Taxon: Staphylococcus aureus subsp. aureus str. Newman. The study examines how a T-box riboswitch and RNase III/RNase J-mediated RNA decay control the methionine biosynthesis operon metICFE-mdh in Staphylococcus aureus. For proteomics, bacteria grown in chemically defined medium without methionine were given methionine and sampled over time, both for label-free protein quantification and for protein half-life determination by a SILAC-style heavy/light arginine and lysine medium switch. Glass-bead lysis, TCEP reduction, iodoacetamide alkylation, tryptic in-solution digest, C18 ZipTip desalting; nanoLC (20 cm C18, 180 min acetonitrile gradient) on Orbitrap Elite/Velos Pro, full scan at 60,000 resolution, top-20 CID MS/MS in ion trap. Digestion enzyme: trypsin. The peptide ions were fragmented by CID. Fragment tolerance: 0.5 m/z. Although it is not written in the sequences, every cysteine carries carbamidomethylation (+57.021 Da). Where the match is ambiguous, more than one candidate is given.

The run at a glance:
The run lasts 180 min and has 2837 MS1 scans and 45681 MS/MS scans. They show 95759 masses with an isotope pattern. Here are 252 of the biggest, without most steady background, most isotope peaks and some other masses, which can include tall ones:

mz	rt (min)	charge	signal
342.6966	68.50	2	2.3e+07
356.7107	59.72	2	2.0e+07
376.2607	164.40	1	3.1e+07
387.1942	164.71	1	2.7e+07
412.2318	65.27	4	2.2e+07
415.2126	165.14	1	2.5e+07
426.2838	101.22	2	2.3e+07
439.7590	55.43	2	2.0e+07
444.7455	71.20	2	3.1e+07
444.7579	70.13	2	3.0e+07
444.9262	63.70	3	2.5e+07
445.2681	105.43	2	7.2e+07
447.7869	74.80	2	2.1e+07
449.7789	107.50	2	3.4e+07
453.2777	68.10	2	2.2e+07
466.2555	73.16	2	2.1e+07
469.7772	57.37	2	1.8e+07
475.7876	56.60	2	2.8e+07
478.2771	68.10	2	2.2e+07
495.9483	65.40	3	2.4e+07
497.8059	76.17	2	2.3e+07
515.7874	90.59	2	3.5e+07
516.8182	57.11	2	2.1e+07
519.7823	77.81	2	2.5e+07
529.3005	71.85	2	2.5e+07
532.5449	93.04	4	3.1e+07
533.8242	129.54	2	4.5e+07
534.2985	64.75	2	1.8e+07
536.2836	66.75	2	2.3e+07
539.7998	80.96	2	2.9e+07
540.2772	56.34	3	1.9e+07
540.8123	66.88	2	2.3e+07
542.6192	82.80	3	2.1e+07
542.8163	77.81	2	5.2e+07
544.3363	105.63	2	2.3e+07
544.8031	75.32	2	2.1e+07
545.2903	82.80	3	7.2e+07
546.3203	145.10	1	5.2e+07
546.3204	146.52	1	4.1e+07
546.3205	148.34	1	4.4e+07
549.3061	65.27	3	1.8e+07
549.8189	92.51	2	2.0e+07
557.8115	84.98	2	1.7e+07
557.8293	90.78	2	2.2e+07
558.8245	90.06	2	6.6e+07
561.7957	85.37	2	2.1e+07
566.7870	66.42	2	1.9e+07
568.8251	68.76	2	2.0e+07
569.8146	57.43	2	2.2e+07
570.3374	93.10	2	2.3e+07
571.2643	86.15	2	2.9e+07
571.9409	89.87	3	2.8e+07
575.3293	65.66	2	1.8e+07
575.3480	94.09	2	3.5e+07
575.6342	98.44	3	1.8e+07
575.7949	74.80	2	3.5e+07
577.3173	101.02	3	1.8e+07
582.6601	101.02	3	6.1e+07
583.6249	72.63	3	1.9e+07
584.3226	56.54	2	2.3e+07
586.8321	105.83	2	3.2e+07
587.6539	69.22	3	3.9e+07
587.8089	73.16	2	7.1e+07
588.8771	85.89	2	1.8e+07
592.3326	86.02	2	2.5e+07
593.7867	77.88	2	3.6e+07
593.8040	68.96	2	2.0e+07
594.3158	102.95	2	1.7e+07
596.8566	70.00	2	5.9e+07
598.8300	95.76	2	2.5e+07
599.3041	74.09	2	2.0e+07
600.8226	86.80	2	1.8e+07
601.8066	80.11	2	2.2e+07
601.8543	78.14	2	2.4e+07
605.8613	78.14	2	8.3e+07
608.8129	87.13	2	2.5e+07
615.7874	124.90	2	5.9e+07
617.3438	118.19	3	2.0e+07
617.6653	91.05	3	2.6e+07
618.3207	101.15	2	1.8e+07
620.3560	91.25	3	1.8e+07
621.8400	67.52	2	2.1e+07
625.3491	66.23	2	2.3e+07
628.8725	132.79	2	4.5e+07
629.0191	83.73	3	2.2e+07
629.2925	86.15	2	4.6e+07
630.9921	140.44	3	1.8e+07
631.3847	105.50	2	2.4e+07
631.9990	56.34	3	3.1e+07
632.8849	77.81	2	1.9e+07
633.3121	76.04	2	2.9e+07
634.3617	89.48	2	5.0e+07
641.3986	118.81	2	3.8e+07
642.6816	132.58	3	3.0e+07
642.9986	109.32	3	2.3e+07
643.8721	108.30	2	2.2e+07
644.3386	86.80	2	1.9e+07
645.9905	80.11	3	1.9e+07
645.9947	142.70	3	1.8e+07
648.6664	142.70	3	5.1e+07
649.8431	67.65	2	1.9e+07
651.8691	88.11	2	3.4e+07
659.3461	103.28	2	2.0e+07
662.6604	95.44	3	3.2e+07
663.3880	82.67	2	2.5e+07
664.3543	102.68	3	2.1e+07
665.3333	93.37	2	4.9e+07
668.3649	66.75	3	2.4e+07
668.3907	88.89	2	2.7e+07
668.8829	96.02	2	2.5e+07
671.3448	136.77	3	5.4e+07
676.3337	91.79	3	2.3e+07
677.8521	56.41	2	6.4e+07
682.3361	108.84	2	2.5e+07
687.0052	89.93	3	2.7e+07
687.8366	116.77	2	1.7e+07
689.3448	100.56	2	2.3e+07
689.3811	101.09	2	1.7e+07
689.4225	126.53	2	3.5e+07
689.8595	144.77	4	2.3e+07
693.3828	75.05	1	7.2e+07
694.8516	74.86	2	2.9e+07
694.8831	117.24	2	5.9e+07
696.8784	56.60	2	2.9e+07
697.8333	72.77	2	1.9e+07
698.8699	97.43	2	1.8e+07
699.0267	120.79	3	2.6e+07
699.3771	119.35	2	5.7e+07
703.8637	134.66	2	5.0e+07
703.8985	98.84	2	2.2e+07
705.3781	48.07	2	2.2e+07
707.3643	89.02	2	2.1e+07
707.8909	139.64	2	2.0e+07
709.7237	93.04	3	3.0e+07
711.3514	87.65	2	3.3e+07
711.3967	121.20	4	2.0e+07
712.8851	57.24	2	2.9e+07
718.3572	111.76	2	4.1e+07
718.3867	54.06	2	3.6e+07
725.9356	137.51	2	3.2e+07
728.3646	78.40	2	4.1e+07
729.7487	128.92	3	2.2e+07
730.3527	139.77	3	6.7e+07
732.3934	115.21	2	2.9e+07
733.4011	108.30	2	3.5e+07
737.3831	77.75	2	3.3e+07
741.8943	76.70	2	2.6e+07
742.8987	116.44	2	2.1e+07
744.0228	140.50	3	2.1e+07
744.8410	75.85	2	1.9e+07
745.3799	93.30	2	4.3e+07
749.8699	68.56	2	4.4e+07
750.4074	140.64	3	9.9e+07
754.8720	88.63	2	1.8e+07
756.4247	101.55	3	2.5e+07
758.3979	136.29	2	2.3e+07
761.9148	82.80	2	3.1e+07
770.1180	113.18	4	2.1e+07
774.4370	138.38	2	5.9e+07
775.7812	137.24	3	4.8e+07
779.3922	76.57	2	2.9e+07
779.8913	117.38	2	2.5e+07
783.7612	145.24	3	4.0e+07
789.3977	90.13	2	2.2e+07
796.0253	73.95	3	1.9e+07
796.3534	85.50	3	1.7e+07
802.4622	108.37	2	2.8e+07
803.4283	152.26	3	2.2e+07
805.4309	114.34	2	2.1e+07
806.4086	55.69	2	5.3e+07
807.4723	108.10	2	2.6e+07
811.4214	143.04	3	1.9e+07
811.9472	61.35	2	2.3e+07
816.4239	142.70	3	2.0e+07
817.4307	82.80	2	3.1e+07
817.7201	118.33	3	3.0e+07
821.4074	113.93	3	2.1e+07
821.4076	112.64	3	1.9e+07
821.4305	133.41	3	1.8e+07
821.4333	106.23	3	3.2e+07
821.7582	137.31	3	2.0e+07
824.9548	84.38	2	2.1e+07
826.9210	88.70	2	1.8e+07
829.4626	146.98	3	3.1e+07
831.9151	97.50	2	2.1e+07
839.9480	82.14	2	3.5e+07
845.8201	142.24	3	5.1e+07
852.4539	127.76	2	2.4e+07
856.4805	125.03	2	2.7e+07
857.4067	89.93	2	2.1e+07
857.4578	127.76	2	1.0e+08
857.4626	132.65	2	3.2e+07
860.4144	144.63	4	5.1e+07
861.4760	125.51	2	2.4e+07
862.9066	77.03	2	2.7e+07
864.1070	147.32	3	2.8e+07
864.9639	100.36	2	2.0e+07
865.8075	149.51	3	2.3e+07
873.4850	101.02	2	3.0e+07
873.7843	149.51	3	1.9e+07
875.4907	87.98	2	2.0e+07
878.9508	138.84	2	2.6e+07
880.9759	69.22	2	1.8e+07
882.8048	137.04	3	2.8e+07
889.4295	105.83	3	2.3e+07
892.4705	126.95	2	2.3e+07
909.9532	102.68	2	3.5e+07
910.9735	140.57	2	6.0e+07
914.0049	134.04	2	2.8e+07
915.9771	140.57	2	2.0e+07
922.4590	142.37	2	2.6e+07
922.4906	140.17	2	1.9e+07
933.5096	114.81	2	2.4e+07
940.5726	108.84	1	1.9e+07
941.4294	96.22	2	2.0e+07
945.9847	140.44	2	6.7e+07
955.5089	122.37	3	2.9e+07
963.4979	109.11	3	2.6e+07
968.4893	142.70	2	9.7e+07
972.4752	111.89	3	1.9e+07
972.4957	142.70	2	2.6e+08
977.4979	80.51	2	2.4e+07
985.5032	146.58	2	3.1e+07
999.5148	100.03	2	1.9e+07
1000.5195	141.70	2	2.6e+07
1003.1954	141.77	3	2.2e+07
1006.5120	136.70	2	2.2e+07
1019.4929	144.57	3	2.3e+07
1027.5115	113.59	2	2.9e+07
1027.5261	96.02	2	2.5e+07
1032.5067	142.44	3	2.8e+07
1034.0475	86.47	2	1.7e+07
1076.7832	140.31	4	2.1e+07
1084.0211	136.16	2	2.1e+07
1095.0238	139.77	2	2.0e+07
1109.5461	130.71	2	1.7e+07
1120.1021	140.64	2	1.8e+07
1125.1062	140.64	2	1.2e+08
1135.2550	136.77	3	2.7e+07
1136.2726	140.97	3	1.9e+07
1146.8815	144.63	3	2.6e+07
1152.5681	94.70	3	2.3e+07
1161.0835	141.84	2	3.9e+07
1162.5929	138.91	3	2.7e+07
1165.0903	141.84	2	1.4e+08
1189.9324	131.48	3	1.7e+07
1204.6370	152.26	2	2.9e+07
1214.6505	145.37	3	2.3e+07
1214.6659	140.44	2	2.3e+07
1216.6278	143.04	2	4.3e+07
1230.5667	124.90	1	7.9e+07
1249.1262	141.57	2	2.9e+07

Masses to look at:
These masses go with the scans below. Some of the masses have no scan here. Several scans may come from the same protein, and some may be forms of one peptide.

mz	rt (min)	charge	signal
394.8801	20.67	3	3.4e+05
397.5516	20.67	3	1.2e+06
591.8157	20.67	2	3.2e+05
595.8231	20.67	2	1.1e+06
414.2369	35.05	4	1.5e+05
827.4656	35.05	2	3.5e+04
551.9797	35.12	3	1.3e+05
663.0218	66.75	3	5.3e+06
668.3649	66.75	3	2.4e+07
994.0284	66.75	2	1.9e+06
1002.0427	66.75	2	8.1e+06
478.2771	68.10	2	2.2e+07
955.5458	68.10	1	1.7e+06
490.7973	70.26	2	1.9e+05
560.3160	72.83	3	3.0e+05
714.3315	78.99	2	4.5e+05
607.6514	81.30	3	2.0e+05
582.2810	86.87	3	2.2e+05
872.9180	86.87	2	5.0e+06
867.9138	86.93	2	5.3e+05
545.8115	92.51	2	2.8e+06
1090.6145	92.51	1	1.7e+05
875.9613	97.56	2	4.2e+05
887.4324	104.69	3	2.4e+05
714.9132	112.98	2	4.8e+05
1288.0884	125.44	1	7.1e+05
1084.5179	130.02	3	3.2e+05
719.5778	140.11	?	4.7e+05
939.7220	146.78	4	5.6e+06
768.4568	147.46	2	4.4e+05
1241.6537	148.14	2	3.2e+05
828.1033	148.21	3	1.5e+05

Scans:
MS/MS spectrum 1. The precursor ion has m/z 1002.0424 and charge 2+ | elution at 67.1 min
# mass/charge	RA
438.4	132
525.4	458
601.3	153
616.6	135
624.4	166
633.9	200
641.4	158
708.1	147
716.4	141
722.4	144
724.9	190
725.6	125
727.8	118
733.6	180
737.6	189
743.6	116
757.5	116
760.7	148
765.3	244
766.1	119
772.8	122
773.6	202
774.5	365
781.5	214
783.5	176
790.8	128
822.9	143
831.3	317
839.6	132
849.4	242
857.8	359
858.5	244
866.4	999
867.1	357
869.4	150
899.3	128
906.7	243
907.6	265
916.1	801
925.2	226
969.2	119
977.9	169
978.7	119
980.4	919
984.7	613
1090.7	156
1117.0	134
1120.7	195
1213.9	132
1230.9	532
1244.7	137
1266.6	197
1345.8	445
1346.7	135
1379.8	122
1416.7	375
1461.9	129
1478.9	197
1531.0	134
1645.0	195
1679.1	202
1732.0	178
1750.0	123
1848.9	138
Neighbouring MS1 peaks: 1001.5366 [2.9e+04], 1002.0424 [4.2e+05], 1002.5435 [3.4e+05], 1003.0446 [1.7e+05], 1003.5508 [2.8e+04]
Fragment ions:
  438.4 y4
  525.4 y5 +S
  624.4 y6 +V
  737.6 y7 +L
  980.4 y9 +NE
  1117.0 y10 +K[Label:13C(6)15N(2)]
  1230.9 y11 +N
  1345.8 y12 +D
  1416.7 y13 +A
  1531.0 y14 +N
  1645.0 y15 +N
  1732.0 y16 +S
  916.1 y17(2+) +V
  773.6 b8
  1266.6 b12
  633.9 b12(2+)
  1379.8 b13 +L
  1478.9 b14 +V
  783.5 b15(2+) +S
  1679.1 b16 +L
  1750.0 b17 +A
  1848.9 b18 +V
  925.2 b18(2+)
  641.4 b7-NH3
  869.4 b9-H2O
  1120.7 b11-NH3
  1461.9 b14-NH3
  866.4 y8 or y16(2+)
  1346.7 y12 M+1
Best hit: TAVSNNADNK[Label:13C(6)15N(2)]NELVSLAVK[Label:13C(6)15N(2)] - confident
Protein: Small ribosomal subunit protein bS20 (rpsT, A6QHC8)

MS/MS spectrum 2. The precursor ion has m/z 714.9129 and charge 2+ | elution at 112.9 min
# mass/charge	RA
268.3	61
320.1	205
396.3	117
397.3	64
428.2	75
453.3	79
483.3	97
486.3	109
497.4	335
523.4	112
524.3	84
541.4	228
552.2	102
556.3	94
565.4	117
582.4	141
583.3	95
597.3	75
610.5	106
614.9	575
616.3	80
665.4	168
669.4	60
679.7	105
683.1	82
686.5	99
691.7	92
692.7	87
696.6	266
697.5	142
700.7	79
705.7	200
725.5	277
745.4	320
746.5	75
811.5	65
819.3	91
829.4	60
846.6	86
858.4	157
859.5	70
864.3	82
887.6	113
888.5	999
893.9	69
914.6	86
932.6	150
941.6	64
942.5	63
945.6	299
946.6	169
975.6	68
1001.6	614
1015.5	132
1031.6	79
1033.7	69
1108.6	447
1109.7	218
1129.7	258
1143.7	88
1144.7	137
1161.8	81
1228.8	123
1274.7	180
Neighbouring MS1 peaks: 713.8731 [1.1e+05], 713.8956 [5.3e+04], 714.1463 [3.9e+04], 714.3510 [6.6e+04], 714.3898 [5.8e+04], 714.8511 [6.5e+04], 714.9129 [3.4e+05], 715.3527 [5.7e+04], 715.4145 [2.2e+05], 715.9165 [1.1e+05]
Fragment ions:
  268.3 y2 +IK[Label:13C(6)15N(2)]
  396.3 y3 +Q
  497.4 y4 +T
  610.5 y5 +I
  725.5 y6 +D
  888.5 y7 +Y
  1001.6 y8 +L
  1129.7 y9 +Q
  565.4 y9(2+)
  1228.8 y10 +V
  614.9 y10(2+)
  428.2 b4
  541.4 b5 +L
  932.6 b8 +YDI
  1033.7 b9 +T
  1161.8 b10 +Q
  1274.7 b11 +I
  523.4 b5-H2O
  686.5 b6-H2O
  914.6 b8-H2O
  1143.7 b10-H2O
  1144.7 b10-NH3
Best hit: SIVQLYDITQIK[Label:13C(6)15N(2)] - confident
Protein: GCN5-related N-acetyltransferase (NWMN_2157, A0A0H3K9Y0)

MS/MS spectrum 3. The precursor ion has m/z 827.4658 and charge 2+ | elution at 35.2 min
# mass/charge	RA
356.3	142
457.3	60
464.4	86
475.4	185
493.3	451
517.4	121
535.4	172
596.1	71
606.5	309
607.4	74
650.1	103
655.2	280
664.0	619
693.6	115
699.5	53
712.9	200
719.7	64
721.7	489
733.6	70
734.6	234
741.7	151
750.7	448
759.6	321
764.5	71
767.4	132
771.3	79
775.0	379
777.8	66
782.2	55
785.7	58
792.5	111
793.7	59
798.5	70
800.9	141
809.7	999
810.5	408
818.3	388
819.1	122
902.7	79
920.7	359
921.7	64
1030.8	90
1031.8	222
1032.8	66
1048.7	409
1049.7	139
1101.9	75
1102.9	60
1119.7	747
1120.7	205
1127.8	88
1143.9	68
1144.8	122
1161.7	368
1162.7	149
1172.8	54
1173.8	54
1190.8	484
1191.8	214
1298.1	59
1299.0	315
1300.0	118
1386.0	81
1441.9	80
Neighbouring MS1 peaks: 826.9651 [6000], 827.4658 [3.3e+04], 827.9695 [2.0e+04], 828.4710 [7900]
Fragment ions:
  356.3 y3 +SNK[Label:13C(6)15N(2)]
  493.3 y4 +H
  719.7 y6 +LI
  920.7 y8 +SN
  1048.7 y9 +Q
  1119.7 y10 +A
  1190.8 y11 +A
  596.1 y11(2+)
  664.0 y12(2+) +K[Label:13C(6)15N(2)]
  1441.9 y13 +D
  721.7 y13(2+)
  771.3 y14(2+) +V
  464.4 b4
  535.4 b5 +A
  734.6 b7 +AQ
  1161.7 b11
  1299.0 b12 +H
  650.1 b12(2+)
  1386.0 b13 +S
  693.6 b13(2+)
  750.7 b14(2+) +N
  475.4 y4-H2O
  902.7 y8-H2O
  1172.8 y11-H2O
  655.2 y12-H2O(2+)
  517.4 b5-H2O
  1143.9 b11-H2O
  1144.8 b11-NH3
  606.5 y5 or b6
  818.3 prec-H2O(2+)
  921.7 y8 M+1
  1049.7 y9 M+1
  1120.7 y10 M+1
  1162.7 b11 M+1
  1191.8 y11 M+1
  1300.0 b12 M+1
Best hit: LVDK[Label:13C(6)15N(2)]AAQSNLIHSNK[Label:13C(6)15N(2)] - confident
Protein: Small ribosomal subunit protein bS20 (rpsT, A6QHC8)

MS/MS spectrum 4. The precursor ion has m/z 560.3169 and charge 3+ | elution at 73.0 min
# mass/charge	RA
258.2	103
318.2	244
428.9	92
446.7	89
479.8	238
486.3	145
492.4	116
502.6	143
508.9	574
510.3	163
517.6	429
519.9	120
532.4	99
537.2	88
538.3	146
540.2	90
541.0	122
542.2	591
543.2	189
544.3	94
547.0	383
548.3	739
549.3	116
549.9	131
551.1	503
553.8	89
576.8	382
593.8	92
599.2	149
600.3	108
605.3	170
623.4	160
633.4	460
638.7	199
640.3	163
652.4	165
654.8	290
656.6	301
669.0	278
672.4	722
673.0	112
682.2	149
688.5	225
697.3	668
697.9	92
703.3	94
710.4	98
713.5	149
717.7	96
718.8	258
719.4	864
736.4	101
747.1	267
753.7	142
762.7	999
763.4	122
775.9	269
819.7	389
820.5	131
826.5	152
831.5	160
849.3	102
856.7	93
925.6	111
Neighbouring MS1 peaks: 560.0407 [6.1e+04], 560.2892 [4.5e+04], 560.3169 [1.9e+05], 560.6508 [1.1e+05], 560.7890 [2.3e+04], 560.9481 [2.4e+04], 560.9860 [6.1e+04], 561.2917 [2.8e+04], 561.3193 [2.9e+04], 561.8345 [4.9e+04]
Fragment ions:
  318.2 y2 +YK[Label:13C(6)15N(2)]
  826.5 y6
  925.6 y7 +V
  519.9 y8(2+) +I
  576.8 y9(2+) +N
  633.4 y10(2+) +L
  669.0 y11(2+) +A
  719.4 y12(2+) +T
  775.9 y13(2+) +I
  517.6 y13(3+)
  623.4 b6-H2O
Best hit: QITALNIVNEK[Label:13C(6)15N(2)]EYK[Label:13C(6)15N(2)] - confident
Protein: Zinc metallopeptidase (NWMN_1371, A0A0H3K868)

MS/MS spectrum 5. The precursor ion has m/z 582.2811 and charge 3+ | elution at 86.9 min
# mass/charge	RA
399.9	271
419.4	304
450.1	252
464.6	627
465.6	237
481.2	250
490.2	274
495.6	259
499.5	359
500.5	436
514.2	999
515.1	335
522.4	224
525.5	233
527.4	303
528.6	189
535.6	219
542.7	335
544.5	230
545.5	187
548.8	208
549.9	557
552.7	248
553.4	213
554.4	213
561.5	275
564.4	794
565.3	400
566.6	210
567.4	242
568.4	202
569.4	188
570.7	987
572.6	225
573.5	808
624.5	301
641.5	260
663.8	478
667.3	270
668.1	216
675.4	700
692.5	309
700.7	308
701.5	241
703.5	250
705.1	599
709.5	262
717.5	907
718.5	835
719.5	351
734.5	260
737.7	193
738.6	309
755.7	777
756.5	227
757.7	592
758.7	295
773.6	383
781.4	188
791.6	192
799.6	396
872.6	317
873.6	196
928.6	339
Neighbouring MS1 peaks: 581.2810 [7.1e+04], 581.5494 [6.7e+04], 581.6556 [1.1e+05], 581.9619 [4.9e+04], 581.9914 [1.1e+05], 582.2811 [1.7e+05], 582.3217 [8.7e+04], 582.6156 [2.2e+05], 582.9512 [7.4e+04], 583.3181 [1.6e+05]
Fragment ions:
  419.4 y3 +FSR[Label:13C(6)15N(4)]
  675.4 y6 +GQA
  773.6 y14(2+)
  499.5 b5
  641.5 b7 +AA
  755.7 b8 +N
  564.4 b11(2+) +WEG
  737.7 b14(2+) +QAF
  756.5 b8 M+1
Best hit: AQGEIAANWEGQAFSR[Label:13C(6)15N(4)] - confident
Protein: Type VII secretion system extracellular protein A (esxA, P0C046)

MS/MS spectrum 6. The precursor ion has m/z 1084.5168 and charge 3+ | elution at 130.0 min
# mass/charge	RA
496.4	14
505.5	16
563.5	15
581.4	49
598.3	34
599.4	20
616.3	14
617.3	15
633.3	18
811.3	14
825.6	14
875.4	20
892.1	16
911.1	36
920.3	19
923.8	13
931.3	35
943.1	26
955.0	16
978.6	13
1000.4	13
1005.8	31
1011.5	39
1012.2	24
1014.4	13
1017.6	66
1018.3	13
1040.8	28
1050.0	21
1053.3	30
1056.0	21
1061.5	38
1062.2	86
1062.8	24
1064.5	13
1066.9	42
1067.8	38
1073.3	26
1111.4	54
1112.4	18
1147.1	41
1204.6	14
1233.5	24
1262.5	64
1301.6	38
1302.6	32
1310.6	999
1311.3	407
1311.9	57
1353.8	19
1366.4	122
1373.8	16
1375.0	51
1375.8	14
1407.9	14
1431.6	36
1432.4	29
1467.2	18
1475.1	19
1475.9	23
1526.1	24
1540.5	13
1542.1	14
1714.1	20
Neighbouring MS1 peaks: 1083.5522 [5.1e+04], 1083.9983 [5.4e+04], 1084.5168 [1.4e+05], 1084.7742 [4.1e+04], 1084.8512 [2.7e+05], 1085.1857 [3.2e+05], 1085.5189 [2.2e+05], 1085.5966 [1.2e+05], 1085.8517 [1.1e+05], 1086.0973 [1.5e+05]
Fragment ions:
  931.3 y15(2+)
  1061.5 y17(2+) +FN
  1310.6 b23(2+) or y22(2+)
Best hit: AMTSNQPDDAVFNFSFEEGIQQYK[Label:13C(6)15N(2)]PLMK[Label:13C(6)15N(2)] - fairly confident
Protein: GCN5-related N-acetyltransferase (NWMN_2157, A0A0H3K9Y0)

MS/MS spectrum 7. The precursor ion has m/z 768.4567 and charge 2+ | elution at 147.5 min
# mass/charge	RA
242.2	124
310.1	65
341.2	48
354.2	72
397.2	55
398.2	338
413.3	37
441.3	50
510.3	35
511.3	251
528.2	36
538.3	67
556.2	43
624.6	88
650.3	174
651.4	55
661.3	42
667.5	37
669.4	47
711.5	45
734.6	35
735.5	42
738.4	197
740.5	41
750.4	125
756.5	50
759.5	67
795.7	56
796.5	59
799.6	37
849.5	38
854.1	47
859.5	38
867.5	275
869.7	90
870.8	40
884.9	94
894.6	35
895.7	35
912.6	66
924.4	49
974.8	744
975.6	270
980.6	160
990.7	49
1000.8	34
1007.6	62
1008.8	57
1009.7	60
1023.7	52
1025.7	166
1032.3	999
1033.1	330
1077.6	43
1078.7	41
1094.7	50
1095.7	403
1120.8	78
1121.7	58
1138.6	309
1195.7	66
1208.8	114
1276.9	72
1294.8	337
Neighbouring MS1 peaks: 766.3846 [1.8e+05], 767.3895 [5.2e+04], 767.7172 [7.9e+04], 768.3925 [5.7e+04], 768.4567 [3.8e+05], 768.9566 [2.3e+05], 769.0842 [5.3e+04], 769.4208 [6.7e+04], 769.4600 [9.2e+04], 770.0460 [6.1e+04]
Fragment ions:
  242.2 y2 +GR[Label:13C(6)15N(4)]
  341.2 y3 +V
  398.2 y4 +G
  511.3 y5 +L
  624.6 y6 +I
  738.4 y7 +N
  867.5 y8 +E
  980.6 y9 +L
  1095.7 y10 +D
  1208.8 y11 +I
  441.3 b4
  556.2 b5 +D
  669.4 b6 +L
  912.6 b8 +EN
  1025.7 b9 +I
  1138.6 b10 +L
  1195.7 b11 +G
  1294.8 b12 +V
  849.5 y8-H2O
  1077.6 y10-H2O
  310.1 b3-H2O
  538.3 b5-H2O
  894.6 b8-H2O
  1007.6 b9-H2O
  1120.8 b10-H2O
  1276.9 b12-H2O
  413.3 a4
  759.5 prec-H2O(2+)
Best hit: LTLIDLENILGVGR[Label:13C(6)15N(4)] - confident
Protein: Uncharacterized protein (NWMN_1504, A0A0H3K8G4)

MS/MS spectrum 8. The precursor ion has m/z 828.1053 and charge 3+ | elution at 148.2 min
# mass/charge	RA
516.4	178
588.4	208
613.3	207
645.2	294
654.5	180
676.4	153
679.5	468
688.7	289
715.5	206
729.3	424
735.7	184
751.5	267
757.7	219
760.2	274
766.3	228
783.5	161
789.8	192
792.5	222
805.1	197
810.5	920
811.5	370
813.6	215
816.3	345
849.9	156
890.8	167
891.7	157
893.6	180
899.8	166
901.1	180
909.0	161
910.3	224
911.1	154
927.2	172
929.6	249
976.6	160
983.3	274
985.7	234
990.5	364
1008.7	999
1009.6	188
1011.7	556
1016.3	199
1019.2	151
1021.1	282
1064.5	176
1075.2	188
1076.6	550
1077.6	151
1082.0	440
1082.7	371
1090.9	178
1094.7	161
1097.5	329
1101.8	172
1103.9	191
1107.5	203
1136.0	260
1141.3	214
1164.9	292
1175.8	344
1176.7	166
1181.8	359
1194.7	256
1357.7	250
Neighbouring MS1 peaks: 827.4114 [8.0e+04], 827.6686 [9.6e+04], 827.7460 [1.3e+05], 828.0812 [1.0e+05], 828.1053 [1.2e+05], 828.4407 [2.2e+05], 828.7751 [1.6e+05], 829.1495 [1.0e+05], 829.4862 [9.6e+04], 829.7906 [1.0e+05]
Fragment ions:
  516.4 y4
  792.5 y6 +FE
  893.6 y7 +T
  1008.7 y8 +D
  1194.7 y10 +SV
  654.5 y11(2+) +L
  1136.0 y20(2+)
  613.3 b6
  1076.6 b10
  1175.8 b11 +V
  588.4 b11(2+)
  645.2 b12(2+) +L
  688.7 b13(2+) +S
  1164.9 b21(2+)
  679.5 b13-H2O(2+)
  729.3 b14-H2O(2+)
  1107.5 y19(2+) or y9
  1009.6 y8 M+1
  1077.6 b10 M+1
  1176.7 b11 M+1
Best hit: VIGPFVADNYVLSVDTFETLFK[Label:13C(6)15N(2)] - confident
Protein: GCN5-related N-acetyltransferase (NWMN_2157, A0A0H3K9Y0)

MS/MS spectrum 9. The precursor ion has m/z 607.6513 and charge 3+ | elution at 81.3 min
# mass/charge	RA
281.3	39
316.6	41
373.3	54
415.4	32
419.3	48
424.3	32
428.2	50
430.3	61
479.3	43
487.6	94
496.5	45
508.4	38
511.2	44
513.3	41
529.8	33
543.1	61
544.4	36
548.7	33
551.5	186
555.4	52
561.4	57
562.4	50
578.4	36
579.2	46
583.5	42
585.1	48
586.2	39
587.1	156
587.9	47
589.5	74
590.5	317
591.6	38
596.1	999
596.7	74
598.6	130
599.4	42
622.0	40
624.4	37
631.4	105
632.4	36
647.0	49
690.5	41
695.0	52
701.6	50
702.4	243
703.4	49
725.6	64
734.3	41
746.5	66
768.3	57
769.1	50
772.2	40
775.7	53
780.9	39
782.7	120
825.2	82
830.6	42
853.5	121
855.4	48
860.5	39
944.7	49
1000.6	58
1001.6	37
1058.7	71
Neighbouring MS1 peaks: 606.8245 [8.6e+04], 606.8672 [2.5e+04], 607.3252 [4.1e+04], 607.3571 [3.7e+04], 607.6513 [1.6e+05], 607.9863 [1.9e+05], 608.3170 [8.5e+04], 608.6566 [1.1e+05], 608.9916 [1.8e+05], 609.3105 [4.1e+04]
Fragment ions:
  415.4 y3 +FLK[Label:13C(6)15N(2)]
  631.4 y5 +SE
  702.4 y6 +A
  830.6 y7 +Q
  1058.7 y9 +NN
  529.8 y9(2+)
  622.0 y11(2+) +AL
  690.5 y12(2+) +H
  782.7 y14(2+) +IA
  579.2 b5
  596.1 b11(2+)
  487.6 b9-H2O(2+)
  551.5 b10-H2O(2+)
  825.2 b15-H2O(2+)
  703.4 y6 M+1
Best hit: QEIAHALNNQASEFLK[Label:13C(6)15N(2)] - confident
Protein: Uncharacterized protein (NWMN_1504, A0A0H3K8G4)

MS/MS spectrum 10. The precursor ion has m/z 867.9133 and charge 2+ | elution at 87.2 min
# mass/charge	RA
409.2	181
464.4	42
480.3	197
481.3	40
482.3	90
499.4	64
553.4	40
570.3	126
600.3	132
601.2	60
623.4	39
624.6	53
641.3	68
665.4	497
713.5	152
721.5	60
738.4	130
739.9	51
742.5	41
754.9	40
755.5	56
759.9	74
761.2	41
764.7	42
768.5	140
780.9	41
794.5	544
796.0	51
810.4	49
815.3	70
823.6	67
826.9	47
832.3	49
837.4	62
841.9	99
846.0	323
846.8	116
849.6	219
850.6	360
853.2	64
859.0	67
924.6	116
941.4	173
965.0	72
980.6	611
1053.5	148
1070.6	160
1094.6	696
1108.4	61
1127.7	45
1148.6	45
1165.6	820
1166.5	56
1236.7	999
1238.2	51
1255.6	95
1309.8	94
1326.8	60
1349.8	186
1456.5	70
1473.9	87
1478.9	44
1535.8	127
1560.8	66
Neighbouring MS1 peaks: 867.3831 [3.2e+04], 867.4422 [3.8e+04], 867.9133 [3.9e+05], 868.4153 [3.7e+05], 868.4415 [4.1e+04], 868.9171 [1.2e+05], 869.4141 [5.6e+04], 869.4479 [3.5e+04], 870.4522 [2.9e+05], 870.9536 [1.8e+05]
Relative to scan 5, the neutral mass is about 10.01 Da lighter. The peaks in common include scan 5's b5, b7 and b8. Moved by the same mass, divided by the ion's charge: scan 5's y3 to 409.2, y6 to 665.4, y14(2+) to 768.5.
Fragment ions:
  409.2 y3 +FSR
  480.3 y4 +A
  665.4 y6 +GQ
  794.5 y7 +E
  980.6 y8 +W
  1094.6 y9 +N
  1165.6 y10 +A
  1236.7 y11 +A
  1349.8 y12 +I
  1478.9 y13 +E
  739.9 y13(2+)
  1535.8 y14 +G
  768.5 y14(2+)
  499.4 b5
  570.3 b6 +A
  641.3 b7 +A
  755.5 b8 +N
  941.4 b9 +W
  1070.6 b10 +E
  1127.7 b11 +G
  1255.6 b12 +Q
  1326.8 b13 +A
  1473.9 b14 +F
  1560.8 b15 +S
  1148.6 y10-NH3
  482.3 b5-NH3
  553.4 b6-NH3
  623.4 b7-H2O
  738.4 b8-NH3
  924.6 b9-NH3
  1053.5 b10-NH3
  1309.8 b13-NH3
  859.0 prec-H2O(2+)
  1166.5 y10 M+1
Best hit: AQGEIAANWEGQAFSR - confident
Protein: Type VII secretion system extracellular protein A (esxA, P0C046)

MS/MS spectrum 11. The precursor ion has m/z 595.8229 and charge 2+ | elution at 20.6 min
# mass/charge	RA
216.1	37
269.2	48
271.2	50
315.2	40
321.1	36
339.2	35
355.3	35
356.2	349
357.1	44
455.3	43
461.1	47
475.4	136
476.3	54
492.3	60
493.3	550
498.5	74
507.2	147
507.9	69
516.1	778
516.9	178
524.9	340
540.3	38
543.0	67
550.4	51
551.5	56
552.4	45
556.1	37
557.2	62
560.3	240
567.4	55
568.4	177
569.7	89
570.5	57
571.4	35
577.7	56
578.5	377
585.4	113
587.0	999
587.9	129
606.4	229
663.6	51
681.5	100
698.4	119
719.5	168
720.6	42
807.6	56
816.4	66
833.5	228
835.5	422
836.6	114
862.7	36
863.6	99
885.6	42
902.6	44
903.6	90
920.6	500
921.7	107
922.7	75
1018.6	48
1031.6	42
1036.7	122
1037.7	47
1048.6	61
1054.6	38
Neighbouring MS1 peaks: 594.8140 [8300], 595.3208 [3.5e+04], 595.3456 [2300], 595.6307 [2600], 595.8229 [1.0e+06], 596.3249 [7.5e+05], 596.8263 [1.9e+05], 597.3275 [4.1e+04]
Against scan 3, the neutral mass is about 463.29 Da lighter. The peaks in common include scan 3's y3, y4, y6, y8 and y9. Moved by the same mass: that scan's b7 to 271.2 (b3 here), b11 to 698.4 (b7 here), b12 to 835.5 (b8 here).
Fragment ions:
  269.2 y2 +NK[Label:13C(6)15N(2)]
  356.2 y3 +S
  493.3 y4 +H
  606.4 y5 +I
  719.5 y6 +L
  833.5 y7 +N
  920.6 y8 +S
  1048.6 y9 +Q
  524.9 y9(2+)
  560.3 y10(2+) +A
  271.2 b3 +AAQ
  585.4 b6 +SNL
  698.4 b7 +I
  835.5 b8 +H
  1036.7 b10 +SN
  339.2 y3-NH3
  475.4 y4-H2O
  902.6 y8-H2O
  903.6 y8-NH3
  1031.6 y9-NH3
  455.3 b5-NH3
  567.4 b6-H2O
  568.4 b6-NH3
  1018.6 b10-H2O
  587.0 prec-H2O(2+)
  357.1 y3 M+1
  720.6 y6 M+1
  836.6 b8 M+1
  921.7 y8 M+1
  1037.7 b10 M+1
Best hit: AAQSNLIHSNK[Label:13C(6)15N(2)] - confident
Protein: Small ribosomal subunit protein bS20 (rpsT, A6QHC8)

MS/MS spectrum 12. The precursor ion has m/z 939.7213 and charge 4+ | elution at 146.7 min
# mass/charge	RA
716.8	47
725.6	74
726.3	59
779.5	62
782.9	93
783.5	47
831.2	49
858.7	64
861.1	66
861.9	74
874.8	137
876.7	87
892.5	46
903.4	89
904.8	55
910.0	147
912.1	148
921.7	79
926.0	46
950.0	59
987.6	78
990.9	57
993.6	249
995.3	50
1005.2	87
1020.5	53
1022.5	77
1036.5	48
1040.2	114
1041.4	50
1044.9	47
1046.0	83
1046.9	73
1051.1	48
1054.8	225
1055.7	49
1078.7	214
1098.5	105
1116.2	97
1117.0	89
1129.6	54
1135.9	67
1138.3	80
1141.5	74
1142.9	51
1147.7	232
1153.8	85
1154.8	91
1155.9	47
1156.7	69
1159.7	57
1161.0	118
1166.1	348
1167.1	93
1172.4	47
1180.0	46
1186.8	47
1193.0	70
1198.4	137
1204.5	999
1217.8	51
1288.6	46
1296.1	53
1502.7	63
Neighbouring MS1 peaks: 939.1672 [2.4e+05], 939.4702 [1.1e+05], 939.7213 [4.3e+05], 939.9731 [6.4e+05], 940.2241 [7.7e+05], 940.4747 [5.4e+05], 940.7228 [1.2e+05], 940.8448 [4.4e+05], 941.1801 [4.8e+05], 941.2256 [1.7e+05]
Fragment ions:
  779.5 y7
  892.5 y8 +L
  1020.5 y9 +Q
  782.9 b13(2+)
  876.7 b15(2+) +ST
  912.1 b16(2+) +A
  1005.2 b18(2+) +DA
  1054.8 b19(2+) +V
  1502.7 y13-H2O
  903.4 b16-NH3(2+) or b16-H2O(2+)
Best hit: FAQLLEEIK[Label:13C(6)15N(2)]QQLNSTADAVQEQDQQLSNNFGLQ - fairly confident
Protein: Type VII secretion system extracellular protein A (esxA, P0C046)

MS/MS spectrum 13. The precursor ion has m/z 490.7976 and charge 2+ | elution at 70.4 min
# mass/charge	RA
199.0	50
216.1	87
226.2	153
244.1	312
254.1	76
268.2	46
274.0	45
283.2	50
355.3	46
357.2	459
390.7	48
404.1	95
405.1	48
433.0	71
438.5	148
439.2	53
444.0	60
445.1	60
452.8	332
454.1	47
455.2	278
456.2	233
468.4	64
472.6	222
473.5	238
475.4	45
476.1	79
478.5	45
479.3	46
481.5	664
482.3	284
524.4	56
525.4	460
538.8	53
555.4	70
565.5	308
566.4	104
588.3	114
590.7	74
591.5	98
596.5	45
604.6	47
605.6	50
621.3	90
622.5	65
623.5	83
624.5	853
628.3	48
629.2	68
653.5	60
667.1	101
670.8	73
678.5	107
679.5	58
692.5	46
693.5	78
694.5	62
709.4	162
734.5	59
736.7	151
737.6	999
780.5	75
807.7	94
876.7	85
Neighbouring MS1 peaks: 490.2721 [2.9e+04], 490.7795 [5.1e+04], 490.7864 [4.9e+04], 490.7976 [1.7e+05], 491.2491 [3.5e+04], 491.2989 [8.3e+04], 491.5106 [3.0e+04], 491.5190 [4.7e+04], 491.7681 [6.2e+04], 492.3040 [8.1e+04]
Compared with scan 1, the neutral mass is about 1022.49 Da lighter. Shared peaks include scan 1's y4, y5, y6 and y7. Shifted by that mass: scan 1's b12 to 244.1 (b2 here), b13 to 357.2 (b3 here).
Fragment ions:
  254.1 y2 +VK[Label:13C(6)15N(2)]
  438.5 y4 +LA
  525.4 y5 +S
  624.5 y6 +V
  737.6 y7 +L
  244.1 b2 +NE
  357.2 b3 +L
  226.2 b2-H2O
  439.2 b4-NH3
  709.4 b7-H2O
  216.1 a2
  481.5 prec-H2O(2+)
Best hit: NELVSLAVK[Label:13C(6)15N(2)] - confident
Protein: Small ribosomal subunit protein bS20 (rpsT, A6QHC8)

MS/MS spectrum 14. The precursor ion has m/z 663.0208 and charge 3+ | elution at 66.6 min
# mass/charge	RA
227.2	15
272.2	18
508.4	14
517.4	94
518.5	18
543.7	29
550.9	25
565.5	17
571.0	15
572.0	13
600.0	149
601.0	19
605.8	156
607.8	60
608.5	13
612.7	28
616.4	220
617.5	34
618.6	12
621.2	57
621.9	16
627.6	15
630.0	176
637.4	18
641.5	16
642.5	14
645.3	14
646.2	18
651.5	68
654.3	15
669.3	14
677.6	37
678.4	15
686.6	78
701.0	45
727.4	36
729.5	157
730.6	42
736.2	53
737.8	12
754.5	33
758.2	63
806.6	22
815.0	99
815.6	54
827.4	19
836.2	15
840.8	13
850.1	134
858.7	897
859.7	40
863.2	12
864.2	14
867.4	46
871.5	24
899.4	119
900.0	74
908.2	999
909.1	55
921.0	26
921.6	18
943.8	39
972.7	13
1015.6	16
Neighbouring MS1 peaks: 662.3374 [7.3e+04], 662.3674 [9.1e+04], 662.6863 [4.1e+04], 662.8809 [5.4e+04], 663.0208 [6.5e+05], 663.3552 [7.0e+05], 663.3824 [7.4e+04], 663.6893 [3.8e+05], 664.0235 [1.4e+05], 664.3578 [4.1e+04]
Fragment ions:
  517.4 y5
  616.4 y6 +V
  729.5 y7 +L
  550.9 y10(2+) +KNE
  607.8 y11(2+) +N
  701.0 y13(2+) +AD
  758.2 y14(2+) +N
  815.0 y15(2+) +N
  908.2 y17(2+) +VS
  605.8 y17(3+)
  943.8 y18(2+) +A
  630.0 b12(2+)
  686.6 b13(2+) +L
  736.2 b14(2+) +V
  871.5 b17(2+) +SLA
  921.0 b18(2+) +V
  858.7 y8 or y16(2+)
  899.4 y17-H2O(2+) or y17-NH3(2+)
  518.5 y5 M+1
  617.5 y6 M+1
  730.6 y7 M+1
Best hit: TAVSNNADNKNELVSLAVK - confident
Protein: Small ribosomal subunit protein bS20 (rpsT, A6QHC8)

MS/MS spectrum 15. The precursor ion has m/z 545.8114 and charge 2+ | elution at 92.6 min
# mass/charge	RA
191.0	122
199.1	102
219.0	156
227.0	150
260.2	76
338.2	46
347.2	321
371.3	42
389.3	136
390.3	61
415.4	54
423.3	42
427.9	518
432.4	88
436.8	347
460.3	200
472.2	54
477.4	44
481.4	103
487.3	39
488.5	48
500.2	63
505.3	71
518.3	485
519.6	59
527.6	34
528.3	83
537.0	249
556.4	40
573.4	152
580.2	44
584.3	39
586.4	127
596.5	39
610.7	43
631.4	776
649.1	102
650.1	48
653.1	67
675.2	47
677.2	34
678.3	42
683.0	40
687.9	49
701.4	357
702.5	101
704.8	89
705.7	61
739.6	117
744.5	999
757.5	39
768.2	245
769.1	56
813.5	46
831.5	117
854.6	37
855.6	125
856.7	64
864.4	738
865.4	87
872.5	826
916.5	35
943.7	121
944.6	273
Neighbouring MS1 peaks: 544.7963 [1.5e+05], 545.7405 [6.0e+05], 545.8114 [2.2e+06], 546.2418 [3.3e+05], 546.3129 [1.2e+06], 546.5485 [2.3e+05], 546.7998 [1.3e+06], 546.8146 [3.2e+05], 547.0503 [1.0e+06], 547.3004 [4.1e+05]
Fragment ions:
  260.2 y2 +IK
  389.3 y3 +E
  518.3 y4 +E
  631.4 y5 +L
  744.5 y6 +L
  872.5 y7 +Q
  436.8 y7(2+)
  943.7 y8 +A
  219.0 b2 +FA
  347.2 b3 +Q
  460.3 b4 +L
  573.4 b5 +L
  702.5 b6 +E
  831.5 b7 +E
  944.6 b8 +I
  371.3 y3-H2O
  500.2 y4-H2O
  854.6 y7-H2O
  855.6 y7-NH3
  556.4 b5-NH3
  813.5 b7-H2O
  191.0 a2
  537.0 prec-H2O(2+)
  856.7 y7-NH3 M+1
Best hit: FAQLLEEIK - confident
Protein: Type VII secretion system extracellular protein A (esxA, P0C046)

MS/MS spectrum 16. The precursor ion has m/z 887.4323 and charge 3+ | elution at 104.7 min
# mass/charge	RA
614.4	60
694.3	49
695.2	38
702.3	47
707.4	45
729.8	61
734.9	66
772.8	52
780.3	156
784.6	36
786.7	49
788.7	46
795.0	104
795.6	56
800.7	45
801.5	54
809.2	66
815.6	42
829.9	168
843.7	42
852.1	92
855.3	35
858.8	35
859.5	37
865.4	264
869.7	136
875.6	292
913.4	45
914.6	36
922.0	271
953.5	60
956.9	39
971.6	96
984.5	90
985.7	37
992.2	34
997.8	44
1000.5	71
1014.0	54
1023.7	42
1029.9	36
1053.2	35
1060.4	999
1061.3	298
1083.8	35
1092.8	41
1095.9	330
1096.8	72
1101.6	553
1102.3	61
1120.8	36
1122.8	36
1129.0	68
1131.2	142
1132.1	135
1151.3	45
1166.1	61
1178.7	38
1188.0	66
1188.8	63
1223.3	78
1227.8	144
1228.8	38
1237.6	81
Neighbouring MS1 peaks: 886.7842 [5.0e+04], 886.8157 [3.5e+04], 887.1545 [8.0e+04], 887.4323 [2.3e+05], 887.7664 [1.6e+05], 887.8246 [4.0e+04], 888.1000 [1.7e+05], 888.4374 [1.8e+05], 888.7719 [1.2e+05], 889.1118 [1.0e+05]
Fragment ions:
  859.5 y7
  1227.8 y11
  780.3 y14(2+) +TAC
  829.9 y15(2+) +V
  865.4 y16(2+) +A
  922.0 y17(2+) +L
  971.6 y18(2+) +V
  1166.1 y21(2+) +EPY
  984.5 b9-H2O
  1101.6 b10 or y20(2+)
  985.7 b9-H2O M+1
  1228.8 y11 M+1
Best hit: QSNEPYVLAVTACPTGIAHTYMAR[Label:13C(6)15N(4)] - confident
Protein: Fructose specific permease (fruA, A0A0H3K6P9)

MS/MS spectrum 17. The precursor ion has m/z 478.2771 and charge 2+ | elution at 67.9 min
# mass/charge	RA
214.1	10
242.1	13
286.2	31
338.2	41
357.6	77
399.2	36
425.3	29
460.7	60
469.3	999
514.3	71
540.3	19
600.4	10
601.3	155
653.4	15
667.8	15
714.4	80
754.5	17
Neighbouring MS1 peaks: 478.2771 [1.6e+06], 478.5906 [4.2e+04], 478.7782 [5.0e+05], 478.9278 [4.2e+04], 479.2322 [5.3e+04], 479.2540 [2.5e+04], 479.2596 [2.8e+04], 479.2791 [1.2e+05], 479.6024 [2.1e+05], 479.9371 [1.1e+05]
Fragment ions:
  286.2 y2 +TR[Label:13C(6)15N(4)]
  399.2 y3 +L
  514.3 y4 +D
  601.3 y5 +S
  714.4 y6 +L
  357.6 y6(2+)
  242.1 b2 +QI
  338.2 b3-NH3
  425.3 b4-NH3
  540.3 b5-NH3
  653.4 b6-NH3
  754.5 b7-NH3
  214.1 a2
  469.3 prec-H2O(2+)
Best hit: QILSDLTR[Label:13C(6)15N(4)] - confident
Protein: Type VII secretion system extracellular protein A (esxA, P0C046)

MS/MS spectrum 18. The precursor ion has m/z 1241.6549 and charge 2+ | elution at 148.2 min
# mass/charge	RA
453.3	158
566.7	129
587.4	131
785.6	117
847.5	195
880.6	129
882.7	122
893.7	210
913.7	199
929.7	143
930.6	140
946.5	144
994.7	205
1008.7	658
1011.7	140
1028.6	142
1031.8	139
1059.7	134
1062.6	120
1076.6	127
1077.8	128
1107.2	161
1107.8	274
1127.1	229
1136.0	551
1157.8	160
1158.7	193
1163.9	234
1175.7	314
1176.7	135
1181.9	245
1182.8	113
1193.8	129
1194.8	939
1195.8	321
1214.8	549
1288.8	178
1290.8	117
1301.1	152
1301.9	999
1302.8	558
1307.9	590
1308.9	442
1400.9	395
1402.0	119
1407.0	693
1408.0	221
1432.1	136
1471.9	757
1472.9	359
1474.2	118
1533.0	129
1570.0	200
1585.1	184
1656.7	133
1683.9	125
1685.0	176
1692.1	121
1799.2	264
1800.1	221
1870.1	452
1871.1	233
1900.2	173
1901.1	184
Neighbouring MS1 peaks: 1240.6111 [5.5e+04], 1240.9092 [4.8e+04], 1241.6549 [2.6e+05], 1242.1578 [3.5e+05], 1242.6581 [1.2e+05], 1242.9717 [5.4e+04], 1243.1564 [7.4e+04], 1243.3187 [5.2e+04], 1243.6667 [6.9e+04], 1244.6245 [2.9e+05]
Same neutral mass as scan 8, in a different charge state and at about the same time. The peaks in common include that scan's b10, b11, y7, y8, y10 and y20(2+).
Fragment ions:
  893.7 y7
  1008.7 y8 +D
  1107.8 y9 +V
  1194.8 y10 +S
  1307.9 y11 +L
  1407.0 y12 +V
  1570.0 y13 +Y
  785.6 y13(2+)
  1683.9 y14 +N
  1799.2 y15 +D
  1870.1 y16 +A
  1107.2 y19(2+) +PFV
  1136.0 y20(2+) +G
  913.7 b9
  1076.6 b10 +Y
  1175.7 b11 +V
  1288.8 b12 +L
  1290.8 y11-NH3
  1059.7 b10-NH3
  1157.8 b11-H2O
  1158.7 b11-NH3
  1176.7 b11 M+1
  1195.8 y10 M+1
  1308.9 y11 M+1
  1408.0 y12 M+1
  1800.1 y15 M+1
  1871.1 y16 M+1
Best hit: VIGPFVADNYVLSVDTFETLFK[Label:13C(6)15N(2)] - confident
Protein: GCN5-related N-acetyltransferase (NWMN_2157, A0A0H3K9Y0)

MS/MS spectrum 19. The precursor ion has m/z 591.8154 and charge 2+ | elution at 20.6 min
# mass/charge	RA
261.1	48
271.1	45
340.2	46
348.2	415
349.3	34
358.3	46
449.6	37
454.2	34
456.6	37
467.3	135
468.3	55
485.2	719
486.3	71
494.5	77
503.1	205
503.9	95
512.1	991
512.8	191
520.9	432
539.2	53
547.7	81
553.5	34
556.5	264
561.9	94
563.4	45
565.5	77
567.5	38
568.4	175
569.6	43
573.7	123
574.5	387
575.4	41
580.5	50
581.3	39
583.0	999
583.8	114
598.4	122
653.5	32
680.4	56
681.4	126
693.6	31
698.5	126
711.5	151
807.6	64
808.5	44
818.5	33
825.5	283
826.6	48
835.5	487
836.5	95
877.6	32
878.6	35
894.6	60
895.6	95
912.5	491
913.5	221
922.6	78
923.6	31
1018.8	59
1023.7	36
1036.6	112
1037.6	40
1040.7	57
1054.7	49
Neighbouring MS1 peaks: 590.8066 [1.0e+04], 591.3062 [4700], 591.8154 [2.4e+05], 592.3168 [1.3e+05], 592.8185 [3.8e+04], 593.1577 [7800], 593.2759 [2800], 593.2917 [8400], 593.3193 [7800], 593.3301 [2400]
Against scan 11, the neutral mass is about 8.02 Da lighter. Recurring here: scan 11's b3, b7, b8 and b10. Moved by the same mass: scan 11's y2 to 261.1, y3 to 348.2, y4 to 485.2, y5 to 598.4, y6 to 711.5.
Fragment ions:
  261.1 y2 +NK
  348.2 y3 +S
  485.2 y4 +H
  598.4 y5 +I
  711.5 y6 +L
  825.5 y7 +N
  912.5 y8 +S
  1040.7 y9 +Q
  520.9 y9(2+)
  556.5 y10(2+) +A
  271.1 b3 +AAQ
  358.3 b4 +S
  698.5 b7 +NLI
  835.5 b8 +H
  922.6 b9 +S
  1036.6 b10 +N
  467.3 y4-H2O
  580.5 y5-H2O
  693.6 y6-H2O
  895.6 y8-NH3
  340.2 b4-H2O
  454.2 b5-H2O
  568.4 b6-NH3
  680.4 b7-H2O
  681.4 b7-NH3
  818.5 b8-NH3
  583.0 prec-H2O(2+)
  486.3 y4 M+1
  569.6 b6-NH3 M+1
  826.6 y7 M+1
  836.5 b8 M+1
  913.5 y8 M+1
  923.6 b9 M+1
  1037.6 b10 M+1
Best hit: AAQSNLIHSNK - confident
Protein: Small ribosomal subunit protein bS20 (rpsT, A6QHC8)

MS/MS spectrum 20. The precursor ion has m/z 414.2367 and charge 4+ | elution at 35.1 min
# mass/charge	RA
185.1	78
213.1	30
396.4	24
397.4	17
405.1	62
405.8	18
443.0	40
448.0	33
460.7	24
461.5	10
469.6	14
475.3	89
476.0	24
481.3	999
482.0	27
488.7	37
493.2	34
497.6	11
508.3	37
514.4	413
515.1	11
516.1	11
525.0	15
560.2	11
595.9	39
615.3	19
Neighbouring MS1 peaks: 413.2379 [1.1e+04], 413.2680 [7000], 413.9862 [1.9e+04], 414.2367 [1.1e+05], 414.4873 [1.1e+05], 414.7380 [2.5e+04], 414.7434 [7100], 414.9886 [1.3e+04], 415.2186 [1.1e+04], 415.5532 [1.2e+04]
Fragment ions:
  493.2 y4
  460.7 y8(2+)
  595.9 y11(2+) +AAQ
  481.3 y13(3+) +DK[Label:13C(6)15N(2)]
  514.4 y14(3+) +V
  213.1 b2 +LV
  185.1 a2
  475.3 y4-H2O or y13-H2O(3+)
Best hit: LVDK[Label:13C(6)15N(2)]AAQSNLIHSNK[Label:13C(6)15N(2)] - confident
Protein: Small ribosomal subunit protein bS20 (rpsT, A6QHC8)

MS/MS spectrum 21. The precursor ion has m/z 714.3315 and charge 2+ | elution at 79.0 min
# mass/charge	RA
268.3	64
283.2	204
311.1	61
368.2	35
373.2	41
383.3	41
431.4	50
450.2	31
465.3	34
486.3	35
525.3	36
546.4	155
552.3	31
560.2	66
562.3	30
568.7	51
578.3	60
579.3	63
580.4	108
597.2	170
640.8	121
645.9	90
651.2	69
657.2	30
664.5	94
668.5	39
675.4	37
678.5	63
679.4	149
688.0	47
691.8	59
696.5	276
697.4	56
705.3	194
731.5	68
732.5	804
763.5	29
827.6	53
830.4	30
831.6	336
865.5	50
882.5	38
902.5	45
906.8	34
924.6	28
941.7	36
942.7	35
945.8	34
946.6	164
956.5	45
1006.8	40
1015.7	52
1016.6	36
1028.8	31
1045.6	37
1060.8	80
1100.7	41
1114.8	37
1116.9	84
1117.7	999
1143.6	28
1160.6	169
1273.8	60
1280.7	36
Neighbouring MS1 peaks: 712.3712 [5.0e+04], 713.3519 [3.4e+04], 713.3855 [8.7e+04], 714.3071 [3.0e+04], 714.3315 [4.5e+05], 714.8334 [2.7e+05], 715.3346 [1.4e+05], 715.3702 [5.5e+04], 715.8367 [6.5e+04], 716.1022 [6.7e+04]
Fragment ions:
  268.3 y2 +IK[Label:13C(6)15N(2)]
  383.3 y3 +D
  546.4 y4 +Y
  675.4 y5 +E
  732.5 y6 +G
  831.6 y7 +V
  946.6 y8 +D
  1060.8 y9 +N
  1117.7 y10 +G
  1280.7 y11 +Y
  640.8 y11(2+)
  311.1 b2 +FY
  368.2 b3 +G
  597.2 b5 +ND
  696.5 b6 +V
  882.5 b8 +GE
  1045.6 b9 +Y
  1160.6 b10 +D
  1273.8 b11 +I
  465.3 b4-NH3
  579.3 b5-H2O
  580.4 b5-NH3
  678.5 b6-H2O
  679.4 b6-NH3
  865.5 b8-NH3
  1143.6 b10-NH3
  283.2 a2
  668.5 a6
  705.3 prec-H2O(2+)
  697.4 b6 M+1
Best hit: FYGNDVGEYDIK[Label:13C(6)15N(2)] - confident
Protein: Uncharacterized protein (NWMN_1271, A0A0H3KGA2)

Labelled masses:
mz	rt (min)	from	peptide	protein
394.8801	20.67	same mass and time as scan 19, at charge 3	AAQSNLIHSNK	rpsT
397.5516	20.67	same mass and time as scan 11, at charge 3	AAQSNLIHSNK[Label:13C(6)15N(2)]	rpsT
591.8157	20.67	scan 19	AAQSNLIHSNK	rpsT
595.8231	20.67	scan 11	AAQSNLIHSNK[Label:13C(6)15N(2)]	rpsT
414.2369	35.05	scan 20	LVDK[Label:13C(6)15N(2)]AAQSNLIHSNK[Label:13C(6)15N(2)]	rpsT
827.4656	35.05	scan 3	LVDK[Label:13C(6)15N(2)]AAQSNLIHSNK[Label:13C(6)15N(2)]	rpsT
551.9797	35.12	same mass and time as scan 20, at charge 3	LVDK[Label:13C(6)15N(2)]AAQSNLIHSNK[Label:13C(6)15N(2)]	rpsT
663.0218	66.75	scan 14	TAVSNNADNKNELVSLAVK	rpsT
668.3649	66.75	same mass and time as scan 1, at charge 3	TAVSNNADNK[Label:13C(6)15N(2)]NELVSLAVK[Label:13C(6)15N(2)]	rpsT
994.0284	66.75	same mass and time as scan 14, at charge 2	TAVSNNADNKNELVSLAVK	rpsT
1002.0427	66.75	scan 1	TAVSNNADNK[Label:13C(6)15N(2)]NELVSLAVK[Label:13C(6)15N(2)]	rpsT
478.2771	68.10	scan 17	QILSDLTR[Label:13C(6)15N(4)]	esxA
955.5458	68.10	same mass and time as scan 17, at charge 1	QILSDLTR[Label:13C(6)15N(4)]	esxA
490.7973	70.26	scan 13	NELVSLAVK[Label:13C(6)15N(2)]	rpsT
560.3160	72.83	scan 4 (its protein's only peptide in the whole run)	QITALNIVNEK[Label:13C(6)15N(2)]EYK[Label:13C(6)15N(2)]	Zinc metallopeptidase (A0A0H3K868) (rests on one peptide)
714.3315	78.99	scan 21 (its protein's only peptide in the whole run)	FYGNDVGEYDIK[Label:13C(6)15N(2)]	Uncharacterized protein (A0A0H3KGA2) (rests on one peptide)
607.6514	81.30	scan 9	QEIAHALNNQASEFLK[Label:13C(6)15N(2)]	Uncharacterized protein (A0A0H3K8G4)
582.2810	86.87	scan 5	AQGEIAANWEGQAFSR[Label:13C(6)15N(4)]	esxA
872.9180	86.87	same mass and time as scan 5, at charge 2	AQGEIAANWEGQAFSR[Label:13C(6)15N(4)]	esxA
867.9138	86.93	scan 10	AQGEIAANWEGQAFSR	esxA
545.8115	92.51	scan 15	FAQLLEEIK	esxA
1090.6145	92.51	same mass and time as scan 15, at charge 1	FAQLLEEIK	esxA
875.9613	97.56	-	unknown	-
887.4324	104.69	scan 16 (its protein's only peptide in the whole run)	QSNEPYVLAVTACPTGIAHTYMAR[Label:13C(6)15N(4)]	fruA (rests on one peptide)
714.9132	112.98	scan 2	SIVQLYDITQIK[Label:13C(6)15N(2)]	GCN5-related N-acetyltransferase (A0A0H3K9Y0)
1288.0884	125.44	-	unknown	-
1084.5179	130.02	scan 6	AMTSNQPDDAVFNFSFEEGIQQYK[Label:13C(6)15N(2)]PLMK[Label:13C(6)15N(2)]	GCN5-related N-acetyltransferase (A0A0H3K9Y0)
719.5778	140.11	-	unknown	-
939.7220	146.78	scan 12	FAQLLEEIK[Label:13C(6)15N(2)]QQLNSTADAVQEQDQQLSNNFGLQ	esxA
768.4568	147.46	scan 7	LTLIDLENILGVGR[Label:13C(6)15N(4)]	Uncharacterized protein (A0A0H3K8G4)
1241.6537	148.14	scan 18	VIGPFVADNYVLSVDTFETLFK[Label:13C(6)15N(2)]	GCN5-related N-acetyltransferase (A0A0H3K9Y0)
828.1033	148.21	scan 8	VIGPFVADNYVLSVDTFETLFK[Label:13C(6)15N(2)]	GCN5-related N-acetyltransferase (A0A0H3K9Y0)

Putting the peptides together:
- Scans 1, 3, 11, 13, 14, 19 and 20: 4 peptides of Small ribosomal subunit protein bS20 (rpsT, A6QHC8). These scans cover residues 37-70 of its 83 residues.
- Scans 2, 6, 8 and 18: 3 peptides of GCN5-related N-acetyltransferase (NWMN_2157, A0A0H3K9Y0). These scans cover residues 2-13 and 75-124 of its 295 residues.
- Scans 5, 10, 12, 15 and 17: 4 peptides of Type VII secretion system extracellular protein A (esxA, P0C046). These scans cover residues 27-50 and 65-97 of its 97 residues.
- Scans 7 and 9: 2 peptides of Uncharacterized protein (NWMN_1504, A0A0H3K8G4). These scans cover residues 114-129 and 357-370 of its 406 residues.